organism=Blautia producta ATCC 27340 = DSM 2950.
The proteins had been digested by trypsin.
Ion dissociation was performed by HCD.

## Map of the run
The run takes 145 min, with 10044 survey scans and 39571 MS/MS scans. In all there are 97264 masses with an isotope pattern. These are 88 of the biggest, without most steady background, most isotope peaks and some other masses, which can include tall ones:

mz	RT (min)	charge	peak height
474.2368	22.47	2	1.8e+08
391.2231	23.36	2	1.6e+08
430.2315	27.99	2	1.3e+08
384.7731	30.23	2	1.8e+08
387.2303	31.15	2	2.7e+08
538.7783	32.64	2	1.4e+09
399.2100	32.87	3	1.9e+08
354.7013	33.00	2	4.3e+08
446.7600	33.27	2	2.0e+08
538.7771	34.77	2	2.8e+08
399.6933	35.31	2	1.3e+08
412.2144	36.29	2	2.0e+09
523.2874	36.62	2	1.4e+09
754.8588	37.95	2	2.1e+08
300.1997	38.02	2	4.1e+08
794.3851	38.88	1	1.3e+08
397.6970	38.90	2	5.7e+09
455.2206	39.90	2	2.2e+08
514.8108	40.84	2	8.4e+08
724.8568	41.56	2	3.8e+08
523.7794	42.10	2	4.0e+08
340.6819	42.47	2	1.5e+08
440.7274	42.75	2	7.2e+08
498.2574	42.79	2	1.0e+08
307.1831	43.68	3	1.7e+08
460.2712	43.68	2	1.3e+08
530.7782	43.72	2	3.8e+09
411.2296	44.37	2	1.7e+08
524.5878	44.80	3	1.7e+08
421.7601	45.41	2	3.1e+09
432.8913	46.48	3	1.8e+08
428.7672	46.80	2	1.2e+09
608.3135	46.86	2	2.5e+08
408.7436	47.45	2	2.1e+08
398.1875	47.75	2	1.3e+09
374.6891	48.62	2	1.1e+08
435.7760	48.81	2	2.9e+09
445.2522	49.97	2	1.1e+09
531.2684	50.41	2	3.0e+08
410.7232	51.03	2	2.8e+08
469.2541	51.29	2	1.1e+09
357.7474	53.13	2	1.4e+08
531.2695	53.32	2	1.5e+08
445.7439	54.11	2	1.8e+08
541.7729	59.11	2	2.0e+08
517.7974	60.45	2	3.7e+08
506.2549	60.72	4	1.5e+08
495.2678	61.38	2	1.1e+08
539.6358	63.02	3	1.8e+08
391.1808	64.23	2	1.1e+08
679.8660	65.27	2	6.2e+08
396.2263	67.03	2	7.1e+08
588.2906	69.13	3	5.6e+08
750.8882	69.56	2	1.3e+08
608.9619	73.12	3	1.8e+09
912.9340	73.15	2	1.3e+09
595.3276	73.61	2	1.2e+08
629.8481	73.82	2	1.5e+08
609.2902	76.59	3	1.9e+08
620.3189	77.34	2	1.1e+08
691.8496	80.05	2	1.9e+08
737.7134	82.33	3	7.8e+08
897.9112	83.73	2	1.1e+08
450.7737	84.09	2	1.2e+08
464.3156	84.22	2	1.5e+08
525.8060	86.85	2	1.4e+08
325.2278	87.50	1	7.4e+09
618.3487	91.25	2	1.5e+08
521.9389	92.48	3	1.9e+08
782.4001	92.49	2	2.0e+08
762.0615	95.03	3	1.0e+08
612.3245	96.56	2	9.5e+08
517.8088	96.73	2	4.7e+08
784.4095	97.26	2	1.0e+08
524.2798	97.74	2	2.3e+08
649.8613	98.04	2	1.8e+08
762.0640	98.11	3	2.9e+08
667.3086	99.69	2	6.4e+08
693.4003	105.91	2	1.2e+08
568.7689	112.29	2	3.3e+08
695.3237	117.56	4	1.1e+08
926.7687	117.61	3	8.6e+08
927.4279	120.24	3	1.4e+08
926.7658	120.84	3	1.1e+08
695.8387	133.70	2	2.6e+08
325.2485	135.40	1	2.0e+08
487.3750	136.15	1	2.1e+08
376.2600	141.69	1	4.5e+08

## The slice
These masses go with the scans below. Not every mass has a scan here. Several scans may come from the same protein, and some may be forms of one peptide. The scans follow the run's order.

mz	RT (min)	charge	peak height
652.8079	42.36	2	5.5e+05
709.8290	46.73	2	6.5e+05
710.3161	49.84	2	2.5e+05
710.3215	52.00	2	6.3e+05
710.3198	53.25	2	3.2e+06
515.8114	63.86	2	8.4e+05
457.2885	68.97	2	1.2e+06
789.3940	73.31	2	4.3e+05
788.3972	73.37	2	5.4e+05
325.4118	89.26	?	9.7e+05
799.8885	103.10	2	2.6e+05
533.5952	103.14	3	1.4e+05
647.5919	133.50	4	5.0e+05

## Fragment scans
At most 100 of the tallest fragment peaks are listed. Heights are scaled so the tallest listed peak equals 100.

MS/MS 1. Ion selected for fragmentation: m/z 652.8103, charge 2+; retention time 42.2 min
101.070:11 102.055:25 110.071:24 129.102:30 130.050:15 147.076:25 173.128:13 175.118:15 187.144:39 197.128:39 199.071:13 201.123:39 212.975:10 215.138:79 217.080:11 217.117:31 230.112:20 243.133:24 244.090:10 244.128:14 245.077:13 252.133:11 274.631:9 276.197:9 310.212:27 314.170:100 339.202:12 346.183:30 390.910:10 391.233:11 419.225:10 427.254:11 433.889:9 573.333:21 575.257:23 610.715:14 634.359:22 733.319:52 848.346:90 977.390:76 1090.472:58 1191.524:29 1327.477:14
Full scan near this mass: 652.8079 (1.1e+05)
Best candidate: LTLEDGTNDGNR (confident)
Assignments: 102.06 = Imm-E | 175.12 = y1 | 187.14 = a2 | 197.13 = b2-H2O | 215.14 = b2 | 217.08 = internal-ED-CO | 243.13 = internal-LE | 245.08 = internal-ED | 310.21 = b3-H2O | 346.18 = y3 | 575.26 = y5 | 733.32 = y7 | 848.35 = y8 | 977.39 = y9 | 1090.47 = y10 | 1191.52 = y11

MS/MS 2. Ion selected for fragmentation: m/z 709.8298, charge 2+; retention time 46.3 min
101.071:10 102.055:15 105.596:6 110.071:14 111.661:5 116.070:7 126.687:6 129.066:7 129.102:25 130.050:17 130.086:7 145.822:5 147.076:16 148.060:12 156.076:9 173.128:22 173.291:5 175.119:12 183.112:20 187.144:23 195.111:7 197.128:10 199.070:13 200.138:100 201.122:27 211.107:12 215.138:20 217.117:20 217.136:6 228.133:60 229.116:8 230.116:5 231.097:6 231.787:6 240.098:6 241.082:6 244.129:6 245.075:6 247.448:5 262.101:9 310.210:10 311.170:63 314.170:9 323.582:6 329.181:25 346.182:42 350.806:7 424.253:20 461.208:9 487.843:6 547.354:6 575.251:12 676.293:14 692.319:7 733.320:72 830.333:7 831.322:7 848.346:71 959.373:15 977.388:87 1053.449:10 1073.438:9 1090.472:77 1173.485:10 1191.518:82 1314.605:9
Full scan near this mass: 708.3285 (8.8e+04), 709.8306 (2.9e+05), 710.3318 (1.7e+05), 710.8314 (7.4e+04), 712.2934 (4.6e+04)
Relative to scan 1, the neutral mass is about 114.04 Da heavier. Shared peaks include scan 1's y1, y3, y5, y7, y8, y9, y10 and y11. Shifted by that mass: that scan's b2 to 329.18 (b3 here).
Best candidate: NLTLEDGTNDGNR (confident)
Assignments: 102.06 = Imm-E | 175.12 = y1 | 187.14 = internal-LT-CO | 197.13 = internal-LT-H2O | 200.14 = a2 | 211.11 = b2-NH3 | 215.14 = internal-LT | 228.13 = b2 | 245.08 = internal-ED | 311.17 = b3-H2O | 329.18 = b3 | 346.18 = y3 | 424.25 = b4-H2O | 461.21 = y4 | 575.25 = y5 | 676.29 = y6 | 733.32 = y7 | 830.33 = y8-H2O | 831.32 = y8-NH3 | 848.35 = y8 | 959.37 = y9-H2O | 977.39 = y9 | 1073.44 = y10-NH3 | 1090.47 = y10 | 1191.52 = y11

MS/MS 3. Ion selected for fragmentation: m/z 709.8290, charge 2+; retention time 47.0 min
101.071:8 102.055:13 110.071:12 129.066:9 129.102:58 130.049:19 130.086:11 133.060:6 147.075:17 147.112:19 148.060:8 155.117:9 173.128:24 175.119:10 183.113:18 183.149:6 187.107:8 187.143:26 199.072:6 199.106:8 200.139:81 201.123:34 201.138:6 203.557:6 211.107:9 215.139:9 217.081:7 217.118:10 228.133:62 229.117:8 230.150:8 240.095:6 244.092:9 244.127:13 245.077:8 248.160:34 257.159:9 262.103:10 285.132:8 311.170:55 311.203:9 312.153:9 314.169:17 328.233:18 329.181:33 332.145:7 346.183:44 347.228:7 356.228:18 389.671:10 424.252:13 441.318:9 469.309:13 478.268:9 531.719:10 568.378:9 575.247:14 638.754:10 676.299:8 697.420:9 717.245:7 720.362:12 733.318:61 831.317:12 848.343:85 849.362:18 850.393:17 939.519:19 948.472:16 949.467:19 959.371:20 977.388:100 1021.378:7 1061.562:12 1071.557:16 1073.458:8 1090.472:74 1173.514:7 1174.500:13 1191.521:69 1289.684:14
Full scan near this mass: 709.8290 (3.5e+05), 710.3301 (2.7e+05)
Same precursor as scan 2. The peaks in common include that scan's y3, y5, y6, y7, y8, y9, y10 and y11.
Best candidate: NLTLEDGTNDGNR (confident)
Assignments: 102.06 = Imm-E | 175.12 = y1 | 187.14 = internal-LT-CO | 200.14 = a2 | 211.11 = b2-NH3 | 215.14 = internal-LT | 217.08 = internal-ED-CO | 228.13 = b2 | 245.08 = internal-ED | 311.17 = b3-H2O | 312.15 = b3-NH3 | 329.18 = b3 | 346.18 = y3 | 424.25 = b4-H2O | 575.25 = y5 | 676.30 = y6 | 733.32 = y7 | 831.32 = y8-NH3 | 848.34 = y8 | 959.37 = y9-H2O | 977.39 = y9 | 1090.47 = y10 | 1173.51 = y11-H2O | 1174.50 = y11-NH3 | 1191.52 = y11

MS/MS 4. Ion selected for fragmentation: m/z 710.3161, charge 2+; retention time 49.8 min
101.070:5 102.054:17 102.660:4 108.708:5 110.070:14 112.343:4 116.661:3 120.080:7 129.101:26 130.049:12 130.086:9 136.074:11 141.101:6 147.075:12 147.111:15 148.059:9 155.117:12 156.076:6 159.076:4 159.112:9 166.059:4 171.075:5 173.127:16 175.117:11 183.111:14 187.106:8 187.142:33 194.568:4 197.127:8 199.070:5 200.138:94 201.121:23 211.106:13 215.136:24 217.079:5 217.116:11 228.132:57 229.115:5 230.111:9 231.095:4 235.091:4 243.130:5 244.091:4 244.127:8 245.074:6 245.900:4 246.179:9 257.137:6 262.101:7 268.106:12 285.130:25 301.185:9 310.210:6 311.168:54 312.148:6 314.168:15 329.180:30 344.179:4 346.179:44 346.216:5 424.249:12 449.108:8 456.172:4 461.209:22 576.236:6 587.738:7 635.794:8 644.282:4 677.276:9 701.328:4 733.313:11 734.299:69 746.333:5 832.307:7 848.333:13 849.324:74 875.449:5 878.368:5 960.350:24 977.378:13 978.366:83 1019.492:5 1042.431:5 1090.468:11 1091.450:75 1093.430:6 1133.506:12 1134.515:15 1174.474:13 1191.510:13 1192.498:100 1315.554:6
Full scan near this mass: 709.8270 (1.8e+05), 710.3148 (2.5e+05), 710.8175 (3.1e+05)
Compared with scan 2, this peptide measures about 0.97 Da heavier. The peaks in common include scan 2's b2, b3, y1, y3 and y4. Shifted by that mass: scan 2's y5 to 576.24, y6 to 677.28, y7 to 734.30, y8 to 849.32, y9 to 978.37.
Best candidate: NLTLEDGTN[+0.9840]DGNR (probable)
Assignments: 102.05 = Imm-E | 159.08 = internal-GT | 175.12 = y1 | 187.14 = internal-LT-CO | 197.13 = internal-LT-H2O | 199.07 = internal-TN[+0.9840]-H2O | 200.14 = a2 | 211.11 = b2-NH3 | 215.14 = internal-LT | 217.08 = internal-TN[+0.9840] | 228.13 = b2 | 243.13 = internal-LE | 245.07 = internal-ED | 301.19 = a3 | 311.17 = b3-H2O | 329.18 = b3 | 344.18 = internal-TLE | 346.18 = y3 | 424.25 = b4-H2O | 461.21 = y4 | 576.24 = y5 | 644.28 = y12-H2O²⁺ | 677.28 = y6 | 734.30 = y7 | 832.31 = y8-NH3 | 849.32 = y8 | 960.35 = y9-H2O | 978.37 = y9 | 1091.45 = y10 | 1192.50 = y11

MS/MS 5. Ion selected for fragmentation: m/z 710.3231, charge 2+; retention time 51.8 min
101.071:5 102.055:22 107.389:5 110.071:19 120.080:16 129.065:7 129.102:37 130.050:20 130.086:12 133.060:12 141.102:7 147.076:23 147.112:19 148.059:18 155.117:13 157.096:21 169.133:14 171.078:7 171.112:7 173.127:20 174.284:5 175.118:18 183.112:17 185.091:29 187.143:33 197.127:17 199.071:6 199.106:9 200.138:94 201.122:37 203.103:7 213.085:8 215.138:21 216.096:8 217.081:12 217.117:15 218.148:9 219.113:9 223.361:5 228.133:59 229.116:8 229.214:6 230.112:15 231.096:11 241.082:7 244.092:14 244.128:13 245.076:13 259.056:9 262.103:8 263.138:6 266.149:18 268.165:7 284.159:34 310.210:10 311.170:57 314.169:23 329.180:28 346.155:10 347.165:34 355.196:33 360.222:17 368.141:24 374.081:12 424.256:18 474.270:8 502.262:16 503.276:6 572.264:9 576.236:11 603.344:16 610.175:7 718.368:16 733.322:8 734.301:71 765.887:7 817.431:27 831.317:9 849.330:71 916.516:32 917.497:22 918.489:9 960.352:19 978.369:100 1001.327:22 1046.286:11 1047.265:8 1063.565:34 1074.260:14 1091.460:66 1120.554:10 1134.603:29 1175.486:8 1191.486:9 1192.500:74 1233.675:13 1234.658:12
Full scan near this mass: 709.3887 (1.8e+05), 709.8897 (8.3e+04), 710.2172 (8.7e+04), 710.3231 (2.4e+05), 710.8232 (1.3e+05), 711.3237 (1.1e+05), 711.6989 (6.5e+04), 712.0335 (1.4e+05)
The same precursor as scan 4, but 2 min later. A modification may sit on another residue here, which would move the fragments between the two sites. The peaks in common include scan 4's b3, y1, y5, y7, y8, y9, y10 and y11.
Best candidate: NLTLEDGTNDGN[+0.9840]R (probable)
Assignments: 102.06 = Imm-E | 175.12 = y1 | 200.14 = a2 | 228.13 = b2 | 311.17 = b3-H2O | 329.18 = b3 | 347.17 = y3 | 424.26 = b4-H2O | 576.24 = y5 | 734.30 = y7 | 831.32 = y8-H2O | 849.33 = y8 | 960.35 = y9-H2O | 978.37 = y9 | 1091.46 = y10 | 1175.49 = y11-NH3 | 1192.50 = y11

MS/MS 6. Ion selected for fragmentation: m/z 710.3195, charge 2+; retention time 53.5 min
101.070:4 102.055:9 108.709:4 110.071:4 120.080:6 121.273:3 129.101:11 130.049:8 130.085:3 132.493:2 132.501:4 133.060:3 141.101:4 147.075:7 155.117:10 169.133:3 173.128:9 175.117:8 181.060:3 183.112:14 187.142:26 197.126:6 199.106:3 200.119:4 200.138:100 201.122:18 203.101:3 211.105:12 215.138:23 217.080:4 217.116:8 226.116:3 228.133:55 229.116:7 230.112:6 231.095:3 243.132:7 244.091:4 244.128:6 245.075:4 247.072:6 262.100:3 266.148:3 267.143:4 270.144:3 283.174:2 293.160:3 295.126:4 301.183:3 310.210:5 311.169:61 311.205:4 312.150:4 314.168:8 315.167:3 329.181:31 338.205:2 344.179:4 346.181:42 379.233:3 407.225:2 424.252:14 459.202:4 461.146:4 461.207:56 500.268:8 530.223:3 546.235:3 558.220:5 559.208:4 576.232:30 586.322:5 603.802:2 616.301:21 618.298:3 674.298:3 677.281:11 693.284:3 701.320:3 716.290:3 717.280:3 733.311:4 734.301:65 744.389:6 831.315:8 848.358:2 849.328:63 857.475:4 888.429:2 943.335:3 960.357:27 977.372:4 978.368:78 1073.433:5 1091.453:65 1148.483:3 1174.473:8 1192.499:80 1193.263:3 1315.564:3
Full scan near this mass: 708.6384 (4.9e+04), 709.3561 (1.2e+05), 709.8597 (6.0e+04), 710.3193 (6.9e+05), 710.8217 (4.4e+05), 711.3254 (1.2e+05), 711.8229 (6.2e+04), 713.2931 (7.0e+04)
Same precursor as scan 4, but 4 min later. Shared peaks include scan 4's y4, y5, y6, y7, y8, y9, y10 and y11.
Best candidate: NLTLEDGTN[+0.9840]DGNR (confident)
Assignments: 102.06 = Imm-E | 175.12 = y1 | 187.14 = internal-LT-CO | 197.13 = internal-LT-H2O | 200.14 = a2 | 211.11 = b2-NH3 | 215.14 = internal-LT | 217.08 = internal-TN[+0.9840] | 228.13 = b2 | 243.13 = internal-LE | 245.08 = internal-ED | 301.18 = a3 | 311.17 = b3-H2O | 312.15 = b3-NH3 | 329.18 = b3 | 344.18 = internal-TLE | 346.18 = y3 | 424.25 = b4-H2O | 459.20 = internal-TLED | 461.21 = y4 | 546.24 = y10²⁺ | 558.22 = y5-H2O | 559.21 = y5-NH3 | 576.23 = y5 | 677.28 = y6 | 716.29 = y7-H2O | 717.28 = y7-NH3 | 734.30 = y7 | 831.32 = y8-H2O | 849.33 = y8 | 960.36 = y9-H2O | 978.37 = y9 | 1073.43 = y10-H2O | 1091.45 = y10 | 1192.50 = y11

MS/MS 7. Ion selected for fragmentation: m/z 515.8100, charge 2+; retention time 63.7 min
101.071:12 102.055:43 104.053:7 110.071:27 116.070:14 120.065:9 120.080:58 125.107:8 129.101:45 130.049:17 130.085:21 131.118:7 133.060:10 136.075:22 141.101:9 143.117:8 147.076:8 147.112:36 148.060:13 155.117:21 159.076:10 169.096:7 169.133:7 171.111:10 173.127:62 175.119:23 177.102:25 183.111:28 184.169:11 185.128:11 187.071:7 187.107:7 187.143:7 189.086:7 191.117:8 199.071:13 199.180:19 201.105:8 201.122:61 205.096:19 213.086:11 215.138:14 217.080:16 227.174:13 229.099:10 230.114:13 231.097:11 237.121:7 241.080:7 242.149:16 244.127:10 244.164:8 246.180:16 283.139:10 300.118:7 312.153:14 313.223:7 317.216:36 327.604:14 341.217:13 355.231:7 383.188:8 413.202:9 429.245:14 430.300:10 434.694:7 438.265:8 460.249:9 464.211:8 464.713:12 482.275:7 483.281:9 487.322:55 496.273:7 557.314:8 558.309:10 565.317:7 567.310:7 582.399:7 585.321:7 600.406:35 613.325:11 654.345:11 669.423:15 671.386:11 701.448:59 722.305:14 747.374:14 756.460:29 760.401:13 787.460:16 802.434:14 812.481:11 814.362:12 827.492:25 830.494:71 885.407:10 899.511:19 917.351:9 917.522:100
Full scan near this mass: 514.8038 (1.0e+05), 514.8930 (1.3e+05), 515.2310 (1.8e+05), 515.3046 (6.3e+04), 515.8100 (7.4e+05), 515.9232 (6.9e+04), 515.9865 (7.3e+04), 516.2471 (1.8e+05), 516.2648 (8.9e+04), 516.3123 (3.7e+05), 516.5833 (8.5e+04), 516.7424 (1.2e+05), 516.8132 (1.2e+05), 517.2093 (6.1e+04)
Best candidate: LSETLGLAVK (confident)
Assignments: 102.06 = Imm-E | 129.10 = y1-H2O | 130.09 = y1-NH3 | 147.11 = y1 | 173.13 = a2 | 183.11 = b2-H2O | 201.12 = b2 | 242.15 = internal-GLA | 244.16 = y5²⁺ | 246.18 = y2 | 312.15 = b3-H2O | 317.22 = y3 | 341.22 = internal-GLAV | 355.23 = internal-LGLA | 413.20 = b4-H2O | 430.30 = y4 | 487.32 = y5 | 600.41 = y6 | 701.45 = y7 | 812.48 = y8-H2O | 830.49 = y8 | 899.51 = y9-H2O | 917.52 = y9

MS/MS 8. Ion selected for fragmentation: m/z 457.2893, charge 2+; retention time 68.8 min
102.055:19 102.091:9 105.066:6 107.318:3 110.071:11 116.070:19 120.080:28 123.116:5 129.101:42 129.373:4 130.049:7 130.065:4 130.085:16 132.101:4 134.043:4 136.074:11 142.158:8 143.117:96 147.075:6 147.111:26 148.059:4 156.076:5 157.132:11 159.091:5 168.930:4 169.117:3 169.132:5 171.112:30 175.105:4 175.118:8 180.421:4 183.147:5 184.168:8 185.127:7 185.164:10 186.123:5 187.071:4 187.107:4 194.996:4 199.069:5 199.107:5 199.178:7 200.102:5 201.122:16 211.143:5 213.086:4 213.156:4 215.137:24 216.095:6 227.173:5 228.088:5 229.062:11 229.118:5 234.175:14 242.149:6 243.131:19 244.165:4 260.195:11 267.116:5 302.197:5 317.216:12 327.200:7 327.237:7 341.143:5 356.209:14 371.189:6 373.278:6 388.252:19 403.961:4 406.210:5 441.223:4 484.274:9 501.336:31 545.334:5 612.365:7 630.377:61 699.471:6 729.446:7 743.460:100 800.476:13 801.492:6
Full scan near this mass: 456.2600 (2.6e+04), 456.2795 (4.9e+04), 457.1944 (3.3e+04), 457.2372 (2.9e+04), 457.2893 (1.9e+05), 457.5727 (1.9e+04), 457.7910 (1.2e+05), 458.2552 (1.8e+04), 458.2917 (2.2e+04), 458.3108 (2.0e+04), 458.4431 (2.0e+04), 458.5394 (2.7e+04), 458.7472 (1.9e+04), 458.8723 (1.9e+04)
Best candidate: AVIELAGIK (confident)
Assignments: 102.06 = Imm-E | 129.10 = y1-H2O | 130.09 = y1-NH3 | 143.12 = a2 | 147.11 = y1 | 157.13 = internal-LA-CO | 171.11 = b2 | 185.13 = internal-LA | 185.16 = internal-VI-CO | 213.16 = internal-VI | 215.14 = internal-IE-CO | 242.15 = internal-LAG | 243.13 = internal-IE | 260.20 = y2 | 317.22 = y3 | 371.19 = internal-ELAG | 388.25 = y4 | 501.34 = y5 | 612.37 = y6-H2O | 630.38 = y6 | 743.46 = y7

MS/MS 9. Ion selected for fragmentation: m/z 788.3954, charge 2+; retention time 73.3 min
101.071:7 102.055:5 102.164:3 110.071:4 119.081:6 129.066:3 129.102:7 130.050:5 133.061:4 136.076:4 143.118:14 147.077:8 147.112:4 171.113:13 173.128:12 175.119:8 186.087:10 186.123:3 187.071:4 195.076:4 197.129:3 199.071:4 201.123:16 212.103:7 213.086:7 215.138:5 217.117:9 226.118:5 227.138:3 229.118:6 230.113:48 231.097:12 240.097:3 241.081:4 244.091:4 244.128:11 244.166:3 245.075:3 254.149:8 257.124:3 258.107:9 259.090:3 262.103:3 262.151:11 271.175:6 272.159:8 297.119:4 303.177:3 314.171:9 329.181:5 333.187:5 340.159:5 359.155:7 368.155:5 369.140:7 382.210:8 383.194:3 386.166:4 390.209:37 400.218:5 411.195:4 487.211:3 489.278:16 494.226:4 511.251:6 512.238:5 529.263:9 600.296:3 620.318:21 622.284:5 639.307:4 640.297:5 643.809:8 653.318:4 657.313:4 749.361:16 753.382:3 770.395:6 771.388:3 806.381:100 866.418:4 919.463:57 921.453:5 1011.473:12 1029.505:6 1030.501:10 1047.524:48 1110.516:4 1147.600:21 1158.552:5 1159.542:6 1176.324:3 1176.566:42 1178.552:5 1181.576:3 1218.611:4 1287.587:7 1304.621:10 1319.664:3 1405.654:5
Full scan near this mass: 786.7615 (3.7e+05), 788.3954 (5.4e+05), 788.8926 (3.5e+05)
Best candidate: GLTQEQLGEMVGASR (confident)
Assignments: 101.07 = Imm-Q | 102.06 = Imm-E | 129.07 = internal-GA | 143.12 = a2 | 171.11 = b2 | 175.12 = y1 | 187.07 = internal-GE | 197.13 = internal-LT-H2O | 212.10 = internal-TQ-H2O | 215.14 = internal-LT | 230.11 = internal-TQ | 240.10 = internal-QE-H2O | 244.17 = a3 | 254.15 = b3-H2O | 258.11 = internal-QE | 262.15 = y2 | 272.16 = b3 | 333.19 = y3 | 359.16 = internal-TQE | 368.16 = internal-QEQ-H2O | 382.21 = b4-H2O | 383.19 = b4-NH3 | 386.17 = internal-QEQ | 390.21 = y4 | 400.22 = b4 | 487.21 = internal-TQEQ | 489.28 = y5 | 511.25 = b5-H2O | 512.24 = b5-NH3 | 529.26 = b5 | 620.32 = y6 | 639.31 = b6-H2O | 640.30 = b6-NH3 | 643.81 = y12-H2O²⁺ | 657.31 = b6 | 749.36 = y7 | 753.38 = b7-NH3 | 770.40 = b7 | 806.38 = y8 | 919.46 = y9 | 1029.51 = y10-H2O | 1030.50 = y10-NH3 | 1047.52 = y10 | 1158.55 = y11-H2O | 1159.54 = y11-NH3 | 1176.57 = y11 | 1287.59 = y12-NH3 | 1304.62 = y12

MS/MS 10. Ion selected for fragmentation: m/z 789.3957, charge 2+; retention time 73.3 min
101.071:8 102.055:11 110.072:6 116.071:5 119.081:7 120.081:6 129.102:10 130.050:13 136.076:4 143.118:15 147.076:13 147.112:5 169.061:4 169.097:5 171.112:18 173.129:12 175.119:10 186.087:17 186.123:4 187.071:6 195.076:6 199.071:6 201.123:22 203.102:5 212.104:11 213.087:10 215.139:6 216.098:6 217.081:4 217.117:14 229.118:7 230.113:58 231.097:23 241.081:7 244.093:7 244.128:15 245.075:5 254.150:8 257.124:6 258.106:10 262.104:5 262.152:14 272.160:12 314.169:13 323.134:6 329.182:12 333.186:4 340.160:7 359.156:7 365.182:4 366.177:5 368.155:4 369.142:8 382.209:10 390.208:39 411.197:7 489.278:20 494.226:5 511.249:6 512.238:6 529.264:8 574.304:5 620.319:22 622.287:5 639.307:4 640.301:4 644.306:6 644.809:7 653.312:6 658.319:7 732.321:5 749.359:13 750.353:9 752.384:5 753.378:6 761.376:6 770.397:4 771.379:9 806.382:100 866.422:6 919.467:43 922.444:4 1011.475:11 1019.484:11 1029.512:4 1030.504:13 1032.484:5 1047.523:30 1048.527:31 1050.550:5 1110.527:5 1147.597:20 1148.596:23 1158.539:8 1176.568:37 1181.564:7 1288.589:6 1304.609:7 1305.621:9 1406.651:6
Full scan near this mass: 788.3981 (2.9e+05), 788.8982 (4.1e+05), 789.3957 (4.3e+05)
Best candidate: GLTQEQLGEMVGASR as its M+2 isotope (confident)
Assignments: 101.07 = Imm-Q | 102.06 = Imm-E | 143.12 = a2 | 169.06 = internal-GE-H2O | 171.11 = b2 | 175.12 = y1 | 187.07 = internal-GE | 212.10 = internal-TQ-H2O | 215.14 = internal-LT | 216.10 = internal-GAS | 230.11 = internal-TQ | 254.15 = b3-H2O | 258.11 = internal-QE | 262.15 = y2 | 272.16 = b3 | 333.19 = y3 | 359.16 = internal-TQE | 366.18 = y7-H2O²⁺ | 382.21 = b4-H2O | 390.21 = y4 | 489.28 = y5 | 511.25 = b5-H2O | 512.24 = b5-NH3 | 529.26 = b5 | 620.32 = y6 | 639.31 = b6-H2O | 640.30 = b6-NH3 | 644.31 = y12-NH3²⁺ | 644.81 = y12-NH3²⁺ iso1 | 749.36 = y7 | 752.38 = b7-H2O | 753.38 = b7-NH3 | 770.40 = b7 | 806.38 = y8 | 919.47 = y9 | 1029.51 = y10-H2O | 1030.50 = y10-NH3 | 1047.52 = y10 | 1048.53 = y10 iso1 | 1176.57 = y11 | 1304.61 = y12 | 1305.62 = y12 iso1

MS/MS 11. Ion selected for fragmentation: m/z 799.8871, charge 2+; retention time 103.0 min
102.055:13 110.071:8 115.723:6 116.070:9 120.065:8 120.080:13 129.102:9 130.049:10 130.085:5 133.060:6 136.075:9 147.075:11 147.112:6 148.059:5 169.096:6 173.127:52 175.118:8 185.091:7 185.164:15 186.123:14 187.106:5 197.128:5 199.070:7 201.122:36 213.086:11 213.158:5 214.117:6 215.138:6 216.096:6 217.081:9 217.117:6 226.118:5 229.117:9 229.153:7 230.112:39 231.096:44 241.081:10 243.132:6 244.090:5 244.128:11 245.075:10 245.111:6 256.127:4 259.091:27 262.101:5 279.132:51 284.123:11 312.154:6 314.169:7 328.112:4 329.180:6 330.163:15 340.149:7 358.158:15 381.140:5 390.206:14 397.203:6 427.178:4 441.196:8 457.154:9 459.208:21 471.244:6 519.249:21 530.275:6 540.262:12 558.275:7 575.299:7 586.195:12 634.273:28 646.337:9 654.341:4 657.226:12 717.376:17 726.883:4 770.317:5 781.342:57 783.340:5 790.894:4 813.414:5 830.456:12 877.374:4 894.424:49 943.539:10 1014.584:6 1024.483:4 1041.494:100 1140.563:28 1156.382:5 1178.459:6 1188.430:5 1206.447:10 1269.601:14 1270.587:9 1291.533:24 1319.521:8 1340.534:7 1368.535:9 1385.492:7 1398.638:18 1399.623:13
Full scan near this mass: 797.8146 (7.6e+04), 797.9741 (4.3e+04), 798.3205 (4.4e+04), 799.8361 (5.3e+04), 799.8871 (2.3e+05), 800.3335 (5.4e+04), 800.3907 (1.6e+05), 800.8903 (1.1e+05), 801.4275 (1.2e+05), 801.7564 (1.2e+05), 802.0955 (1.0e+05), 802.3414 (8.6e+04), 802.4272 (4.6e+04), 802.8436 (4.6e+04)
Best candidate: SIEEVFLFDESQR (confident)
Assignments: 102.06 = Imm-E | 120.08 = Imm-F | 173.13 = a2 | 175.12 = y1 | 199.07 = internal-ES-H2O | 201.12 = b2 | 215.14 = internal-IE-CO | 216.10 = internal-SQ | 217.08 = internal-ES | 229.12 = internal-EV | 231.10 = internal-EE-CO | 241.08 = internal-EE-H2O | 243.13 = internal-IE | 245.08 = internal-DE | 259.09 = internal-EE | 312.15 = b3-H2O | 330.16 = b3 | 340.15 = internal-EEV-H2O | 358.16 = internal-EEV | 390.21 = y3 | 441.20 = b4-H2O | 459.21 = b4 | 471.24 = internal-IEEV | 519.25 = y4 | 530.28 = a5 | 540.26 = b5-H2O | 558.28 = b5 | 634.27 = y5 | 781.34 = y6 | 894.42 = y7 | 1041.49 = y8 | 1140.56 = y9 | 1269.60 = y10 | 1398.64 = y11

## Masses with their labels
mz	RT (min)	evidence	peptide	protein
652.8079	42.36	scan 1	LTLEDGTNDGNR	WxL domain-containing protein (A0ABX6JDN2)
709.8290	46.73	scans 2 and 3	NLTLEDGTNDGNR	WxL domain-containing protein (A0ABX6JDN2)
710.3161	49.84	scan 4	NLTLEDGTN[+0.9840]DGNR	WxL domain-containing protein (A0ABX6JDN2)
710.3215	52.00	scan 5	NLTLEDGTNDGN[+0.9840]R	WxL domain-containing protein (A0ABX6JDN2)
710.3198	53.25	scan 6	NLTLEDGTN[+0.9840]DGNR	WxL domain-containing protein (A0ABX6JDN2)
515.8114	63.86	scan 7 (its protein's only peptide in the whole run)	LSETLGLAVK	RNA polymerase subunit sigma-70 (A0ABX6J8X5) (rests on one peptide)
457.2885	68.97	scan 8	AVIELAGIK	rpsE
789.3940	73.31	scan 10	GLTQEQLGEMVGASR as its M+2 isotope	Helix-turn-helix transcriptional regulator (A0ABX6J306)
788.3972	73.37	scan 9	GLTQEQLGEMVGASR	Helix-turn-helix transcriptional regulator (A0ABX6J306)
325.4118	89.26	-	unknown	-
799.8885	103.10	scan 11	SIEEVFLFDESQR	Helix-turn-helix transcriptional regulator (A0ABX6J306)
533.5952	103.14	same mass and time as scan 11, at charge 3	SIEEVFLFDESQR	Helix-turn-helix transcriptional regulator (A0ABX6J306)
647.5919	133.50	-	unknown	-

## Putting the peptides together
- Scans 1, 2, 3, 4, 5 and 6: 2 peptides of WxL domain-containing protein (GXM18_15590, A0ABX6JDN2). These scans cover residues 132-144 of its 166 residues.
- Scans 9, 10 and 11: 2 peptides of Helix-turn-helix transcriptional regulator (GXM18_02475, A0ABX6J306). These scans cover residues 13-27 and 55-67 of its 86 residues.